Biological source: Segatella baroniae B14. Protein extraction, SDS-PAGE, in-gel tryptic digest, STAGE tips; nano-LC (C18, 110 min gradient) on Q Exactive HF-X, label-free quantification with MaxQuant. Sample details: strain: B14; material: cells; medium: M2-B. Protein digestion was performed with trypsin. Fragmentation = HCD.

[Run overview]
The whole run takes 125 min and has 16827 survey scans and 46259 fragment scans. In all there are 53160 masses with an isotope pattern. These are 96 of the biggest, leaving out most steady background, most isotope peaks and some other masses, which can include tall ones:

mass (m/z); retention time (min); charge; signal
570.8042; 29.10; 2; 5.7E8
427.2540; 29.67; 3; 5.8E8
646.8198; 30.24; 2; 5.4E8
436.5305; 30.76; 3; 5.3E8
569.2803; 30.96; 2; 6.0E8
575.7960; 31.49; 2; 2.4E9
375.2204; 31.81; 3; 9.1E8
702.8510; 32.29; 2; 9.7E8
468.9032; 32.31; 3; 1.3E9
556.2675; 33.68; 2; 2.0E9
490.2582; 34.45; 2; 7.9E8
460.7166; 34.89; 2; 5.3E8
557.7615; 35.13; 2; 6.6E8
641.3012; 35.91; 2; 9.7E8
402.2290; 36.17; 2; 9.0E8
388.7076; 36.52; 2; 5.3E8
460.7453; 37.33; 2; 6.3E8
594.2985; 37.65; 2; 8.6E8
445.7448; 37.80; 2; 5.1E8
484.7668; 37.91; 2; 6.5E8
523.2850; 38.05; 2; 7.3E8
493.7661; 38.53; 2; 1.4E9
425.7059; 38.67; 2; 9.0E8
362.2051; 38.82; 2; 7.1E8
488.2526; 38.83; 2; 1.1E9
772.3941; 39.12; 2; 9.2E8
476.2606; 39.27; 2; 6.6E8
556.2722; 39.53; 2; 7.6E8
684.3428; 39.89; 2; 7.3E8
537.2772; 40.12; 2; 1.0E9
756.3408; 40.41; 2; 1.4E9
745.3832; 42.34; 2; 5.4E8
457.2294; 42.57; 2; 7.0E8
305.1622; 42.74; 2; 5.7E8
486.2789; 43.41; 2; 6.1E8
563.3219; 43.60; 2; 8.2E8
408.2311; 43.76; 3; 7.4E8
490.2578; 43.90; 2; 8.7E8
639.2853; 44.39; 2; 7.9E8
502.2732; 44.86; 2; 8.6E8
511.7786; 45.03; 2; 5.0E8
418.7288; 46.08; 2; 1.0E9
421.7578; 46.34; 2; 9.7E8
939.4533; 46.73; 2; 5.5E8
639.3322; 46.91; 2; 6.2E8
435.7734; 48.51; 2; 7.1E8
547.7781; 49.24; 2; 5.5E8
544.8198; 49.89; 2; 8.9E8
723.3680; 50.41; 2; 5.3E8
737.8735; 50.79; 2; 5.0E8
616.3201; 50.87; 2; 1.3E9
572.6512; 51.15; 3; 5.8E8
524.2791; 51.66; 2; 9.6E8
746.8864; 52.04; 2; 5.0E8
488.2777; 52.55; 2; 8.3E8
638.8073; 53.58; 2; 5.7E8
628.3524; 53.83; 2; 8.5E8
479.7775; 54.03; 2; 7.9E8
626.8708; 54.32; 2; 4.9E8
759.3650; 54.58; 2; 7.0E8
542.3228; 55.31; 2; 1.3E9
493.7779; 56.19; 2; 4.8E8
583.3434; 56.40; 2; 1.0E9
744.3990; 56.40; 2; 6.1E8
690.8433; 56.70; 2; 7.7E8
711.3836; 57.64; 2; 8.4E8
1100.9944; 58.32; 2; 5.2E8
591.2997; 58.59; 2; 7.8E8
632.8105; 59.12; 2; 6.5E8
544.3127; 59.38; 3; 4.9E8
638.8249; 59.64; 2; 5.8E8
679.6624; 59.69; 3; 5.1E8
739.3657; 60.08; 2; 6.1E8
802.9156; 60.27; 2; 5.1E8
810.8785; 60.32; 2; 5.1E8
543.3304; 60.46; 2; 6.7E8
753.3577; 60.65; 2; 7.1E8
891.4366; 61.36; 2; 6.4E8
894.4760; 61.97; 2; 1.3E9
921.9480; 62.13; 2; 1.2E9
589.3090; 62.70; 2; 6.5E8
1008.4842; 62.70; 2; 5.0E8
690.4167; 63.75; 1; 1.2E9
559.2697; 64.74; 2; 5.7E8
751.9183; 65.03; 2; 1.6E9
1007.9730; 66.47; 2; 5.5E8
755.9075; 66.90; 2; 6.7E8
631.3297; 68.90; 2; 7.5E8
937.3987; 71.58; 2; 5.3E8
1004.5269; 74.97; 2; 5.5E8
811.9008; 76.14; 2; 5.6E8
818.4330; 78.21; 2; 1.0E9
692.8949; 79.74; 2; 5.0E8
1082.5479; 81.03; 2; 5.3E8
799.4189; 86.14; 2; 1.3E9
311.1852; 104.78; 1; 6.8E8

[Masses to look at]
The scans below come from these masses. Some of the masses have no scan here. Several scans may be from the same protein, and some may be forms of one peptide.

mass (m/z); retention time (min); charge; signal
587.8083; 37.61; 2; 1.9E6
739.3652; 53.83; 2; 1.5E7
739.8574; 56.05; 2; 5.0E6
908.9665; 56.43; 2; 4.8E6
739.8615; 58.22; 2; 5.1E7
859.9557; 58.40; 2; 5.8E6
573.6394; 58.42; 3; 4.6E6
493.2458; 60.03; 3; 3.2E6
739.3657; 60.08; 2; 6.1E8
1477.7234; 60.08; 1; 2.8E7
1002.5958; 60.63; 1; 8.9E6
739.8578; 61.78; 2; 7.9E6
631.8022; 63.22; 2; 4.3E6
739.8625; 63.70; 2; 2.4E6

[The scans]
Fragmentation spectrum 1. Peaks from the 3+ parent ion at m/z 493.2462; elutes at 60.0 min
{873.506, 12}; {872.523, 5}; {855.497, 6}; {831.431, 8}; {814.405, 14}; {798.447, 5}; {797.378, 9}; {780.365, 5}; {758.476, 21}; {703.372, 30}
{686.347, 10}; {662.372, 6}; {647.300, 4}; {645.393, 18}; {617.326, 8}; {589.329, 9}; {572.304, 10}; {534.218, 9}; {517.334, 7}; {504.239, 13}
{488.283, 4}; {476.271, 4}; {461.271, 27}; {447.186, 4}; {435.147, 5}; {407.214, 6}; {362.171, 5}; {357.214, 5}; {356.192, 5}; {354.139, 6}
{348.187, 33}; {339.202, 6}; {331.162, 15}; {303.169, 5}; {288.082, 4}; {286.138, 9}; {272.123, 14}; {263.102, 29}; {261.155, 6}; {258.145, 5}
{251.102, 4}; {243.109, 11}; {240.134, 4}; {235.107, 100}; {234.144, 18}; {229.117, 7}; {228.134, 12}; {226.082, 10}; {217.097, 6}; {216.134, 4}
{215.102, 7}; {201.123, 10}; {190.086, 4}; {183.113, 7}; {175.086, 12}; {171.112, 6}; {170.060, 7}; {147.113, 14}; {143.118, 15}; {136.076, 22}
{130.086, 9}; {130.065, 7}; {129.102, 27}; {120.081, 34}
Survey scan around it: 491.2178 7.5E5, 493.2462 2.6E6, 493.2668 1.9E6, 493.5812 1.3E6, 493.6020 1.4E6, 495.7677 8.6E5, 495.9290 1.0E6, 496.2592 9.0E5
Peak annotations:
- 120.081: imm F
- 129.102: y1-H2O
- 130.086: y1-NH3
- 143.118: GL-CO internal
- 147.113: y1
- 171.112: GL internal
- 215.102: VD internal
- 216.134: y2-H2O
- 228.134: IN internal
- 234.144: y2
- 235.107: a2
- 243.109: QN internal
- 263.102: b2
- 272.123: VDG internal
- 286.138: DGL internal
- 331.162: y3-NH3
- 348.187: y3
- 356.192: LQN internal
- 362.171: b3
- 407.214: y7-H2O²⁺
- 461.271: y4
- 534.218: b5
- 572.304: y5-NH3
- 589.329: y5
- 647.300: b6
- 686.347: y6-NH3
- 703.372: y6
- 814.405: y7-NH3
- 831.431: y7
Peptide call: DFVDGLQNQINSK (firm, 99%)
Protein: Putative lipoprotein (PBR_1964, D8DWD4, Segatella baroniae)

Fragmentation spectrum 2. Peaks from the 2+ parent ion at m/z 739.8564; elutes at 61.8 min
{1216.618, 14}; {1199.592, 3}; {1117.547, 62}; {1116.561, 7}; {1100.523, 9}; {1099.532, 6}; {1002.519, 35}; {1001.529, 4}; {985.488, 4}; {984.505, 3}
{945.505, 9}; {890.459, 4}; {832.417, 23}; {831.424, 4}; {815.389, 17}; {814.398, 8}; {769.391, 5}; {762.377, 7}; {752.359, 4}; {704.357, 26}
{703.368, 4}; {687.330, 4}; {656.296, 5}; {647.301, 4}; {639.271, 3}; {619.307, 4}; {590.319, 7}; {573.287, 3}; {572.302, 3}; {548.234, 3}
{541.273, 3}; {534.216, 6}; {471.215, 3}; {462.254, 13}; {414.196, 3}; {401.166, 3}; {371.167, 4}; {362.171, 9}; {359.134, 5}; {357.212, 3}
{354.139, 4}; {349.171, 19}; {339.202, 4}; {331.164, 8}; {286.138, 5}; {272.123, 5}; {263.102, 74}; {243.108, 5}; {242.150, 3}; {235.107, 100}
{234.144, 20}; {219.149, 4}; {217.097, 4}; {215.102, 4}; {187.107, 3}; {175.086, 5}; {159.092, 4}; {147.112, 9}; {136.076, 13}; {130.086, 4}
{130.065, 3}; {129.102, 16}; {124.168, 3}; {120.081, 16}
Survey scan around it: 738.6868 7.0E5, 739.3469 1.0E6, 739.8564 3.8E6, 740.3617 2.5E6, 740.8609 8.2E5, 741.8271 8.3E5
Compared with scan 1, the neutral mass is about 0.98 Da heavier. The peaks in common include scan 1's b2, b3, b5, b6, y1 and y2. Shifted by that mass: scan 1's y3 to 349.171, y4 to 462.254, y5 to 590.319, y6 to 704.357, y7 to 832.417.
Peak annotations:
- 120.081: imm F
- 129.102: y1-H2O
- 130.086: y1-NH3
- 147.112: y1
- 187.107: VD-CO internal
- 215.102: VD internal
- 234.144: y2
- 235.107: a2
- 242.150: LQ internal
- 243.108: QN internal
- 263.102: b2
- 272.123: VDG internal
- 286.138: DGL internal
- 331.164: y3-H2O
- 349.171: y3
- 362.171: b3
- 371.167: QNQ internal
- 414.196: DGLQ internal
- 462.254: y4
- 534.216: b5
- 572.302: y5-H2O
- 573.287: y5-NH3
- 590.319: y5
- 619.307: a6
- 647.301: b6
- 687.330: y6-NH3
- 704.357: y6
- 814.398: y7-H2O
- 815.389: y7-NH3
- 832.417: y7
- 945.505: y8
- 984.505: y9-H2O
- 985.488: y9-NH3
- 1002.519: y9
- 1099.532: y10-H2O
- 1100.523: y10-NH3
- 1117.547: y10
- 1199.592: y11-NH3
- 1216.618: y11
Peptide call: DFVDGLQNQIN[Deamidated]SK (firm, 99%)
Protein: Putative lipoprotein (PBR_1964, D8DWD4, Segatella baroniae)

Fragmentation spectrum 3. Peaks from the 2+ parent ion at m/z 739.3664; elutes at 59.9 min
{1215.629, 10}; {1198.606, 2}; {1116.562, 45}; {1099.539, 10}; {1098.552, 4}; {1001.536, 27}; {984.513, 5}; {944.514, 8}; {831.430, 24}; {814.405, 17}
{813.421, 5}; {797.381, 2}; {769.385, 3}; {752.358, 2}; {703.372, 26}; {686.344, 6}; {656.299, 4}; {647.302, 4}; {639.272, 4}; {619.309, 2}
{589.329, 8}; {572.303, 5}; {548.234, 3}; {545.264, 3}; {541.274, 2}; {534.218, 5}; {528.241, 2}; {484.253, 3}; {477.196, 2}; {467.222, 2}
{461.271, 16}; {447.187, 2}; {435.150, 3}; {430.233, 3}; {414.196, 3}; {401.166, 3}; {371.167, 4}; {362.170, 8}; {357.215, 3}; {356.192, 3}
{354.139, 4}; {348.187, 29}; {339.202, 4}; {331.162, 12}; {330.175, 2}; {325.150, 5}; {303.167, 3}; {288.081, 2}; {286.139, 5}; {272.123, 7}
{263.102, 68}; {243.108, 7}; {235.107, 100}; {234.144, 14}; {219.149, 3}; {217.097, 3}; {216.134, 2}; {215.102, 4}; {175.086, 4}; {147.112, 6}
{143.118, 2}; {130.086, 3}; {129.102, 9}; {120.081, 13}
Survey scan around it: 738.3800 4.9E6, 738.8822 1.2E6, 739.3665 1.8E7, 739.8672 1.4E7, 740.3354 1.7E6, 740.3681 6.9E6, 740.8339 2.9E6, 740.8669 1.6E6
The same neutral mass as scan 1, at another charge and at about the same time. Shared peaks include that scan's b6, y1, y2, y3, y4, y5, y6 and y7.
Peak annotations:
- 120.081: imm F
- 129.102: y1-H2O
- 130.086: y1-NH3
- 147.112: y1
- 215.102: VD internal
- 216.134: y2-H2O
- 234.144: y2
- 235.107: a2
- 243.108: QN internal
- 263.102: b2
- 272.123: VDG internal
- 286.139: DGL internal
- 330.175: y3-H2O
- 331.162: y3-NH3
- 348.187: y3
- 356.192: LQN internal
- 362.170: b3
- 371.167: QNQ internal
- 414.196: DGLQ internal
- 461.271: y4
- 477.196: b4
- 484.253: LQNQ internal
- 534.218: b5
- 572.303: y5-NH3
- 589.329: y5
- 619.309: a6
- 647.302: b6
- 686.344: y6-NH3
- 703.372: y6
- 813.421: y7-H2O
- 814.405: y7-NH3
- 831.430: y7
- 944.514: y8
- 984.513: y9-NH3
- 1001.536: y9
- 1098.552: y10-H2O
- 1099.539: y10-NH3
- 1116.562: y10
- 1198.606: y11-NH3
- 1215.629: y11
Peptide call: DFVDGLQNQINSK (firm, 99%)
Protein: Putative lipoprotein (PBR_1964, D8DWD4, Segatella baroniae)

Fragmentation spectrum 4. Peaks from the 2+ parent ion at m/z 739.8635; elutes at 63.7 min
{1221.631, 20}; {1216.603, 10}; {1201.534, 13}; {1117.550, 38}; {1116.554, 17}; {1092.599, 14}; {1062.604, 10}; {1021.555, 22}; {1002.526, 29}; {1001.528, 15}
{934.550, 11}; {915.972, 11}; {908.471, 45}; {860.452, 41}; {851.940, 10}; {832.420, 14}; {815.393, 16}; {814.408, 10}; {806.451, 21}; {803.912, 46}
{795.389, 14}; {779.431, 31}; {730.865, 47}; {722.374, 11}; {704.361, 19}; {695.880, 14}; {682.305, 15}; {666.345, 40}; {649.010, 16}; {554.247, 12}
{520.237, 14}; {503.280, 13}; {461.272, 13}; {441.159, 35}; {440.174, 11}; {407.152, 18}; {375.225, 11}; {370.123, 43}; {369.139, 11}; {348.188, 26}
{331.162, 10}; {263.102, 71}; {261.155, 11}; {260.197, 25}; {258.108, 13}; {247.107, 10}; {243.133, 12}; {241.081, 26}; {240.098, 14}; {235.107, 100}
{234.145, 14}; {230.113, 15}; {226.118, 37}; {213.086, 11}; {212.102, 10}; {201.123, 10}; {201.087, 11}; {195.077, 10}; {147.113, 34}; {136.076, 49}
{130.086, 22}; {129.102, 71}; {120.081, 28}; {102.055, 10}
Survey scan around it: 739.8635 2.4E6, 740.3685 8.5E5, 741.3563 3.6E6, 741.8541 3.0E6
The same precursor as scan 2, but 2 min later. A modification may sit on another residue here, which would move the fragments between the two sites. Shared peaks include scan 2's b2, y1, y2, y6, y7, y9, y10 and y11.
Peak annotations:
- 120.081: imm F
- 129.102: y1-H2O
- 130.086: y1-NH3
- 147.113: y1
- 234.145: y2
- 235.107: a2
- 263.102: b2
- 331.162: y3-NH3
- 348.188: y3
- 461.272: y4
- 704.361: y6
- 814.408: y7-H2O
- 815.393: y7-NH3
- 832.420: y7
- 1002.526: y9
- 1117.550: y10
- 1216.603: y11
Peptide call: DFVDGLQN[Deamidated]QINSK (fair, 80%) / DFVDGLQNQ[Deamidated]INSK (speculative, 15%)
Same sequence; the site is what is uncertain.
Protein: Putative lipoprotein (PBR_1964, D8DWD4, Segatella baroniae)

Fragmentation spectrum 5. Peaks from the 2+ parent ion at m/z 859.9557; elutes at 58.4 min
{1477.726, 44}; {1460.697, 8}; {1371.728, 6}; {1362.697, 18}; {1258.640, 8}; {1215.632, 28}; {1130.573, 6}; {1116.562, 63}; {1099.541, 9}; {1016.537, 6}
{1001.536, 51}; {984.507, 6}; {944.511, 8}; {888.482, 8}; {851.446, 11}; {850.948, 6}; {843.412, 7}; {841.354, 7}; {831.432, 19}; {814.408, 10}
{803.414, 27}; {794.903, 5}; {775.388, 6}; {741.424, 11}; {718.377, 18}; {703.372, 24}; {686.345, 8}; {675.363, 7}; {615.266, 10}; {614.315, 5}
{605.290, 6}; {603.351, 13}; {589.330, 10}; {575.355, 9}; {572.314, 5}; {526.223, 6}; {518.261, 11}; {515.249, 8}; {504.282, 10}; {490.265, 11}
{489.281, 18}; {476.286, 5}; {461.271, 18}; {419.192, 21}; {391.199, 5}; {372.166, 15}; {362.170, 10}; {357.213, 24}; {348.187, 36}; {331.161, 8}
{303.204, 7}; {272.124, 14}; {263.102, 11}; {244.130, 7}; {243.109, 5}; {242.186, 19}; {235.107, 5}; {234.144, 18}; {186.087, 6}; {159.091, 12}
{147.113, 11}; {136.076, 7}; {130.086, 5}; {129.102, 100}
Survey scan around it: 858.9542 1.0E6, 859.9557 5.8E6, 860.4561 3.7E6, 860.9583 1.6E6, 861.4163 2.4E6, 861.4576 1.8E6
Compared with scan 3, the neutral mass is about 241.18 Da heavier. Shared peaks include that scan's y4, y5, y6, y7, y8, y9, y10 and y11. Shifted by that mass: that scan's b2 to 504.282 (b4 here), b3 to 603.351 (b5 here), b4 to 718.377 (b6 here), b6 to 888.482 (b8 here).
Peak annotations:
- 129.102: y1-H2O
- 130.086: y1-NH3
- 147.113: y1
- 234.144: y2
- 235.107: DF-CO internal
- 242.186: b2
- 243.109: QN internal
- 244.130: KD internal
- 263.102: DF internal
- 272.124: VDG internal
- 331.161: y3-NH3
- 348.187: y3
- 357.213: b3
- 362.170: DFV internal
- 391.199: KDF internal
- 419.192: FVDG internal
- 461.271: y4
- 476.286: a4
- 490.265: KDFV internal
- 504.282: b4
- 575.355: a5
- 589.330: y5
- 603.351: b5
- 686.345: y6-NH3
- 703.372: y6
- 718.377: b6
- 794.903: y14-NH3²⁺
- 803.414: y14²⁺
- 814.408: y7-NH3
- 831.432: y7
- 850.948: precursor-H2O²⁺
- 851.446: precursor-NH3²⁺
- 888.482: b8
- 944.511: y8
- 984.507: y9-NH3
- 1001.536: y9
- 1016.537: b9
- 1099.541: y10-NH3
- 1116.562: y10
- 1130.573: b10
- 1215.632: y11
- 1258.640: b11
- 1362.697: y12
- 1371.728: b12
- 1460.697: y13-NH3
- 1477.726: y13
Peptide call: IKDFVDGLQNQINSK (firm, 99%)
Protein: Putative lipoprotein (PBR_1964, D8DWD4, Segatella baroniae)

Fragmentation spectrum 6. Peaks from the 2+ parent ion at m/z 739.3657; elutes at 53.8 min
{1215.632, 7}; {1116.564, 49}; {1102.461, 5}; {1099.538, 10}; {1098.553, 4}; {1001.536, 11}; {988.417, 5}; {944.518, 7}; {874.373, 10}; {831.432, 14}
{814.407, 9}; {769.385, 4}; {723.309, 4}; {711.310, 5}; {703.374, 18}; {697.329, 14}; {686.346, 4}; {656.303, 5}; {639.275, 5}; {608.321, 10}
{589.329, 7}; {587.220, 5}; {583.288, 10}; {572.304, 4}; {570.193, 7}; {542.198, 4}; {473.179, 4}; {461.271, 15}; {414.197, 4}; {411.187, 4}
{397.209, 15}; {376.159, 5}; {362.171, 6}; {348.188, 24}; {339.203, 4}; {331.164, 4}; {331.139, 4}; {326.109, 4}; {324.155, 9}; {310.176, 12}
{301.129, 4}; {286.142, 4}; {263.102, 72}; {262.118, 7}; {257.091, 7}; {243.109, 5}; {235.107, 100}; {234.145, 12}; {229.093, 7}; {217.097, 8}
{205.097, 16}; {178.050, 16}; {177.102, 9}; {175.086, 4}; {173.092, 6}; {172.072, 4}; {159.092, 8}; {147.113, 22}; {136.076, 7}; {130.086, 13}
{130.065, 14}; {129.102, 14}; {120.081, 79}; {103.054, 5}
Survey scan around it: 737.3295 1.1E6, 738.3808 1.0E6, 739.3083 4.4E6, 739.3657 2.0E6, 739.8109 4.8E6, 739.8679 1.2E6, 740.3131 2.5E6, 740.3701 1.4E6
Same neutral mass as scan 1, at another charge, but 6 min earlier. The peaks in common include scan 1's b3, y1, y2, y3, y4, y5, y6 and y7.
Peak annotations:
- 120.081: imm F
- 129.102: y1-H2O
- 130.086: y1-NH3
- 147.113: y1
- 234.145: y2
- 235.107: a2
- 243.109: QN internal
- 263.102: b2
- 286.142: DGL internal
- 331.164: y3-NH3
- 348.188: y3
- 362.171: b3
- 414.197: DGLQ internal
- 461.271: y4
- 572.304: y5-NH3
- 589.329: y5
- 608.321: y11²⁺
- 686.346: y6-NH3
- 703.374: y6
- 814.407: y7-NH3
- 831.432: y7
- 944.518: y8
- 1001.536: y9
- 1098.553: y10-H2O
- 1099.538: y10-NH3
- 1116.564: y10
- 1215.632: y11
Peptide call: DFVDGLQNQINSK (firm, 99%)
Protein: Putative lipoprotein (PBR_1964, D8DWD4, Segatella baroniae)

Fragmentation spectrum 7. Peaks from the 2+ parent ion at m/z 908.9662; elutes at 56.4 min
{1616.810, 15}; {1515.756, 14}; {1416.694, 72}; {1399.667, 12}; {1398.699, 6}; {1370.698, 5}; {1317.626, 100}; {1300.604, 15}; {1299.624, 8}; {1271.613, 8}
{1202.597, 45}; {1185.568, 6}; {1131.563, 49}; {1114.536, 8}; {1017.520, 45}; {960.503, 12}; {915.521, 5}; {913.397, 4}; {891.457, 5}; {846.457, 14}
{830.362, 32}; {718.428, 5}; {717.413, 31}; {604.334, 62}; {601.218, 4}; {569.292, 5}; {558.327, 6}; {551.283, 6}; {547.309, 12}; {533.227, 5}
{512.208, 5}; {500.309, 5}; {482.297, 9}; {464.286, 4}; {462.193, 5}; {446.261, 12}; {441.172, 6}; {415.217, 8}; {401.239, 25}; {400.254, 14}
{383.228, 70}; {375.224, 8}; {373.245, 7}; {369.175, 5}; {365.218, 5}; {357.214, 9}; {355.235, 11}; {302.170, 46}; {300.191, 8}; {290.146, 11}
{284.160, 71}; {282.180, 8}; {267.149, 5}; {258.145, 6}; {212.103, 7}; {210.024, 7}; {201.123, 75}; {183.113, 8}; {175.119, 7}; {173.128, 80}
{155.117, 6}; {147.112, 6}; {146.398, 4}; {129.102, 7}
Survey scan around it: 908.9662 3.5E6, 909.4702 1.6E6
Peak annotations:
- 129.102: y1-H2O
- 147.112: y1
- 173.128: a2
- 183.113: b2-H2O
- 201.123: b2
- 282.180: VTV-H2O internal
- 284.160: b3-H2O
- 300.191: VTV internal
- 302.170: b3
- 357.214: y3-H2O
- 373.245: a4
- 375.224: y3
- 383.228: b4-H2O
- 401.239: b4
- 415.217: TVVD internal
- 446.261: y4
- 482.297: b5-H2O
- 500.309: b5
- 547.309: y5
- 604.334: y6
- 717.413: y7
- 846.457: y8
- 960.503: y9
- 1017.520: y10
- 1114.536: y11-NH3
- 1131.563: y11
- 1185.568: y12-NH3
- 1202.597: y12
- 1299.624: y13-H2O
- 1300.604: y13-NH3
- 1317.626: y13
- 1399.667: y14-NH3
- 1416.694: y14
- 1515.756: y15
- 1616.810: y16
Peptide call: TVTVVDANGNEIGTAS[Formyl]IK (good, 85%)
Protein: Putative lipoprotein (PBR_1964, D8DWD4, Segatella baroniae)

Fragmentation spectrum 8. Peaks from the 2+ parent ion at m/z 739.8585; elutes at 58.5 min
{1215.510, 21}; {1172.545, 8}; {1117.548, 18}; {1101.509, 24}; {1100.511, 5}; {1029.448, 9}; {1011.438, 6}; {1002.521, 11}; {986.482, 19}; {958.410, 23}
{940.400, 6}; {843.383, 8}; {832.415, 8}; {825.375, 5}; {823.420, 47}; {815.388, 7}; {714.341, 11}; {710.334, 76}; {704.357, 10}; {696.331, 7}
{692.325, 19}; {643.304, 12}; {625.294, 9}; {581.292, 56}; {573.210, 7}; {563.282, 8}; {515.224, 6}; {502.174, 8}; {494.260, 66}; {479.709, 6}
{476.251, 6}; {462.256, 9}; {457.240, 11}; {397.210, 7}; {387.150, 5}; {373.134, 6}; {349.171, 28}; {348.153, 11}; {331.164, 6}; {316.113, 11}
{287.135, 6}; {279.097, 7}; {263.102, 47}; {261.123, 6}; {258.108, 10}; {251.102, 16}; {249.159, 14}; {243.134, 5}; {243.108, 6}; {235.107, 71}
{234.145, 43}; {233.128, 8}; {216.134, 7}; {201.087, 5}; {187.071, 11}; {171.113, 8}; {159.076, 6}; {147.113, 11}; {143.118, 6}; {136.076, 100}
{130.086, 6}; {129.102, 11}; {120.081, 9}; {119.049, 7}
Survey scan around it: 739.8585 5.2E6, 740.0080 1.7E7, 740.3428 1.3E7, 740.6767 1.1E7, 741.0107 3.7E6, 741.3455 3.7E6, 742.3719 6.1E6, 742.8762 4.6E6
Same precursor as scan 2, but 3 min earlier. Recurring here: scan 2's y1, y2, y3, y4, y6, y7, y9 and y10.
Peak annotations:
- 120.081: imm F
- 129.102: y1-H2O
- 130.086: y1-NH3
- 147.113: y1
- 216.134: y2-H2O
- 234.145: y2
- 235.107: a2
- 263.102: b2
- 331.164: y3-H2O
- 349.171: y3
- 462.256: y4
- 704.357: y6
- 815.388: y7-NH3
- 832.415: y7
- 1002.521: y9
- 1100.511: y10-NH3
- 1117.548: y10
Peptide call: DFVDGLQNQIN[Deamidated]SK (firm, 99%)
Protein: Putative lipoprotein (PBR_1964, D8DWD4, Segatella baroniae)

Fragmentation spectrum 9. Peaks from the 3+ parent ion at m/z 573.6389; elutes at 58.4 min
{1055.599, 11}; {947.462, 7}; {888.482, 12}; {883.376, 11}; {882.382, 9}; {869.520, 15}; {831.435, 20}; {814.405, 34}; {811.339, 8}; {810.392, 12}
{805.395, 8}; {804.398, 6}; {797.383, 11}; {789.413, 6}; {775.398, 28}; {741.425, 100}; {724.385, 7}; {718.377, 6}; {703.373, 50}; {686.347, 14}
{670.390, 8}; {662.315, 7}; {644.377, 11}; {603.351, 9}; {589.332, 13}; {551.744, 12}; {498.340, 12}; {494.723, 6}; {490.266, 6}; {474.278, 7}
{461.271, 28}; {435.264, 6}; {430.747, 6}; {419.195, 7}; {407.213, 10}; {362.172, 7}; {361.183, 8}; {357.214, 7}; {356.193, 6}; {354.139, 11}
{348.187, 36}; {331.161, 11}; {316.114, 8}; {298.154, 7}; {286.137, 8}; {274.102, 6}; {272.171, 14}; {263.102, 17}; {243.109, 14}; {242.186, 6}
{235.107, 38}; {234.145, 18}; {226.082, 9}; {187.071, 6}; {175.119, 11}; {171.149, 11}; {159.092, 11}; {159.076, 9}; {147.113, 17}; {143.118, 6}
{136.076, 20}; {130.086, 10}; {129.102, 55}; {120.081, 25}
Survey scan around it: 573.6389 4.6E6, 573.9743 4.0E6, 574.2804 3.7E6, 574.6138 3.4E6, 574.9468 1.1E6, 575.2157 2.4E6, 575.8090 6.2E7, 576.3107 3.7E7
The same neutral mass as scan 5, in a different charge state and at about the same time. Recurring here: that scan's b8, y1, y2, y3, y4, y5, y6 and y7.
Peak annotations:
- 120.081: imm F
- 129.102: y1-H2O
- 130.086: y1-NH3
- 147.113: y1
- 234.145: y2
- 242.186: b2
- 286.137: DGL internal
- 331.161: y3-NH3
- 348.187: y3
- 356.193: LQN internal
- 357.214: b3
- 362.172: DFV internal
- 407.213: y7-H2O²⁺
- 419.195: FVDG internal
- 461.271: y4
- 490.266: KDFV internal
- 589.332: y5
- 603.351: b5
- 686.347: y6-NH3
- 703.373: y6
- 718.377: b6
- 775.398: b7
- 814.405: y7-NH3
- 831.435: y7
- 888.482: b8
Peptide call: IKDFVDGLQNQINSK (firm, 99%)
Protein: Putative lipoprotein (PBR_1964, D8DWD4, Segatella baroniae)

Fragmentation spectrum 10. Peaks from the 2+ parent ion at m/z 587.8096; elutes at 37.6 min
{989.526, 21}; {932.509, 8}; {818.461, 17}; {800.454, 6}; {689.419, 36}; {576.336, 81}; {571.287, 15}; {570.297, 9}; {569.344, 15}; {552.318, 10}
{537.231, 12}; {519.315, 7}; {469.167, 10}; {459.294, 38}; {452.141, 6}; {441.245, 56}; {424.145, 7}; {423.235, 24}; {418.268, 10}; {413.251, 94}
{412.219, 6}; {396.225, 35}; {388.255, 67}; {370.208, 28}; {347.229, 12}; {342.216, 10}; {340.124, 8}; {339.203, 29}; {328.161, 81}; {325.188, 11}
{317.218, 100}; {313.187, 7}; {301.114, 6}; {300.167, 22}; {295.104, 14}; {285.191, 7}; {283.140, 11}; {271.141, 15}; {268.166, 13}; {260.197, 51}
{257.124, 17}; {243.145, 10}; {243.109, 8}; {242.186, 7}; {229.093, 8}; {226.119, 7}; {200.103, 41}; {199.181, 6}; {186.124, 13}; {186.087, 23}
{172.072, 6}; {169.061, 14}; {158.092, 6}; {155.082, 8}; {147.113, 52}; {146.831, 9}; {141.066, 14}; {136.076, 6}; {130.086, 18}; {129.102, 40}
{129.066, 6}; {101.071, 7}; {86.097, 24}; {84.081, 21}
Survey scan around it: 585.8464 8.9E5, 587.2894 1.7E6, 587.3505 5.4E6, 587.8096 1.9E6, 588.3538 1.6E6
Peak annotations:
- 84.081: imm K-NH3
- 86.097: imm L/I
- 129.102: y1-H2O
- 130.086: y1-NH3
- 147.113: y1
- 158.092: a2
- 169.061: b2-NH3
- 186.087: b2
- 242.186: y2-H2O
- 243.109: b3
- 260.197: y2
- 301.114: GNE internal
- 340.124: b4-NH3
- 347.229: y3
- 418.268: y4
- 469.167: b5-NH3
- 519.315: y5
- 576.336: y6
- 689.419: y7
- 800.454: y8-H2O
- 818.461: y8
- 932.509: y9
- 989.526: y10
Peptide call: ANGNEIGTASIK (firm, 99%)
Protein: Putative lipoprotein (PBR_1964, D8DWD4, Segatella baroniae)

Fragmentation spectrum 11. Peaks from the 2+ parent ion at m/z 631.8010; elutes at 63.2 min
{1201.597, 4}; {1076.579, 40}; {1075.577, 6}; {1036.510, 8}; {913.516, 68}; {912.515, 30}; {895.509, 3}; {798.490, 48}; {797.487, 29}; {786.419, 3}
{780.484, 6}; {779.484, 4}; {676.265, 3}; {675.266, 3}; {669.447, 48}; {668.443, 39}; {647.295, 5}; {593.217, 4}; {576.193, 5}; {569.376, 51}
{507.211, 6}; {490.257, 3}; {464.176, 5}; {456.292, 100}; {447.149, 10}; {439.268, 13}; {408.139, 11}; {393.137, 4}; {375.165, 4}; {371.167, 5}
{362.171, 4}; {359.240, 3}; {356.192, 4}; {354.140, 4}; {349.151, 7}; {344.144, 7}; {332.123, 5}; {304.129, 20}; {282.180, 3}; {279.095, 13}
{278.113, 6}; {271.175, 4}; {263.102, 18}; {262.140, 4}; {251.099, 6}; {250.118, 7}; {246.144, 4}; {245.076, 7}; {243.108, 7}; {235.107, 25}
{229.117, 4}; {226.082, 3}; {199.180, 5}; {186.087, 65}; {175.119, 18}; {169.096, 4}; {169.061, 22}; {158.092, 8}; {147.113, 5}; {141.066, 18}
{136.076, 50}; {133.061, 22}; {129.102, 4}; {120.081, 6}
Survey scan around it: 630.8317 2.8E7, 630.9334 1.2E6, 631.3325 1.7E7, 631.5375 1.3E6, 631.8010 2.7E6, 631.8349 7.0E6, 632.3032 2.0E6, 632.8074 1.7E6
Relative to scan 1, the neutral mass is about 215.13 Da lighter. Recurring here: that scan's b2 and b3. Moved by the same mass: scan 1's y3 to 133.061 (y1 here), y4 to 246.144 (y2 here).
Peak annotations:
- 120.081: imm F
- 133.061: y1
- 229.117: y2-NH3
- 235.107: a2
- 246.144: y2
- 263.102: b2
- 356.192: y3-H2O
- 362.171: b3
Peptide call: DFVDGLQNQIN (fair, 70%)
Protein: Putative lipoprotein (PBR_1964, D8DWD4, Segatella baroniae), if the peptide is right

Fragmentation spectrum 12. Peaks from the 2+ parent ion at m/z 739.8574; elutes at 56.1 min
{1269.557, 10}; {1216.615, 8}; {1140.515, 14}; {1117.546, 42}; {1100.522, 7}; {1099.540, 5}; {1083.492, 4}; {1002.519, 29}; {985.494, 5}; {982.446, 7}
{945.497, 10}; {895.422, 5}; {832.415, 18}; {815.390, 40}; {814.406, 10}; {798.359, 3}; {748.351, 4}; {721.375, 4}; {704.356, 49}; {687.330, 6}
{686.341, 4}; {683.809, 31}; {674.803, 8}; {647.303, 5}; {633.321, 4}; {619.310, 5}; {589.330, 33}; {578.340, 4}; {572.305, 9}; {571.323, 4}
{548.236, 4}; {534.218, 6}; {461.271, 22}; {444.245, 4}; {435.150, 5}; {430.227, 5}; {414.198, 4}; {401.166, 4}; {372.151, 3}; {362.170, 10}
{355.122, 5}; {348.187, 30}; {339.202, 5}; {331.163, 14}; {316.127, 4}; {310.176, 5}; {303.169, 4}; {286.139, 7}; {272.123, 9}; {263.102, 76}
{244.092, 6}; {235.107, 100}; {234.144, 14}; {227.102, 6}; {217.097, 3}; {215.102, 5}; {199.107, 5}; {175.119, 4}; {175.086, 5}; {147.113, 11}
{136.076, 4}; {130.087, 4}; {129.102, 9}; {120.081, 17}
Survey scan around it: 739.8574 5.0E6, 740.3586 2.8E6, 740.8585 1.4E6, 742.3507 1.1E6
Same precursor as scan 2, but 6 min earlier. A modification may sit on another residue here, which would move the fragments between the two sites. Shared peaks include that scan's y1, y2, y6, y7, y8, y9, y10 and y11.
Peak annotations:
- 120.081: imm F
- 129.102: y1-H2O
- 130.087: y1-NH3
- 147.113: y1
- 215.102: VD internal
- 234.144: y2
- 235.107: a2
- 244.092: QN[Deamidated] internal
- 263.102: b2
- 272.123: VDG internal
- 286.139: DGL internal
- 331.163: y3-NH3
- 348.187: y3
- 362.170: b3
- 372.151: QN[Deamidated]Q internal
- 414.198: DGLQ internal
- 444.245: y4-NH3
- 461.271: y4
- 534.218: b5
- 571.323: y5-H2O
- 572.305: y5-NH3
- 589.330: y5
- 619.310: a6
- 647.303: b6
- 686.341: y6-H2O
- 687.330: y6-NH3
- 704.356: y6
- 814.406: y7-H2O
- 815.390: y7-NH3
- 832.415: y7
- 945.497: y8
- 985.494: y9-NH3
- 1002.519: y9
- 1099.540: y10-H2O
- 1100.522: y10-NH3
- 1117.546: y10
- 1216.615: y11
Peptide call: DFVDGLQN[Deamidated]QINSK (firm, 99%)
Protein: Putative lipoprotein (PBR_1964, D8DWD4, Segatella baroniae)

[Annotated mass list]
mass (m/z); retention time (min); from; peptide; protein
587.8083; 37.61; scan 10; ANGNEIGTASIK; Putative lipoprotein (D8DWD4)
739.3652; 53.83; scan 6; DFVDGLQNQINSK; Putative lipoprotein (D8DWD4)
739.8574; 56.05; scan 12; DFVDGLQN[Deamidated]QINSK; Putative lipoprotein (D8DWD4)
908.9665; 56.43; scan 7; TVTVVDANGNEIGTAS[Formyl]IK; Putative lipoprotein (D8DWD4)
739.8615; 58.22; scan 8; DFVDGLQNQIN[Deamidated]SK; Putative lipoprotein (D8DWD4)
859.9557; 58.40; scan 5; IKDFVDGLQNQINSK; Putative lipoprotein (D8DWD4)
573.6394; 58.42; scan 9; IKDFVDGLQNQINSK; Putative lipoprotein (D8DWD4)
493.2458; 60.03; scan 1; DFVDGLQNQINSK; Putative lipoprotein (D8DWD4)
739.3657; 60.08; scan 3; DFVDGLQNQINSK; Putative lipoprotein (D8DWD4)
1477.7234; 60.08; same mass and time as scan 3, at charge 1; DFVDGLQNQINSK; Putative lipoprotein (D8DWD4)
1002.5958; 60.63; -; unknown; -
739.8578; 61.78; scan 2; DFVDGLQNQIN[Deamidated]SK; Putative lipoprotein (D8DWD4)
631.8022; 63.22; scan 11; DFVDGLQNQIN (uncertain); Putative lipoprotein (D8DWD4), if the peptide is right
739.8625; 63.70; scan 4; DFVDGLQN[Deamidated]QINSK (site uncertain); Putative lipoprotein (D8DWD4)

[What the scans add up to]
- Scans 1, 2, 3, 4, 5, 6, 7, 8, 9, 10 and 12: 4 peptides of Putative lipoprotein (PBR_1964, D8DWD4, Segatella baroniae). These scans cover residues 434-464 of its 637 residues. Scan 11 may belong here too.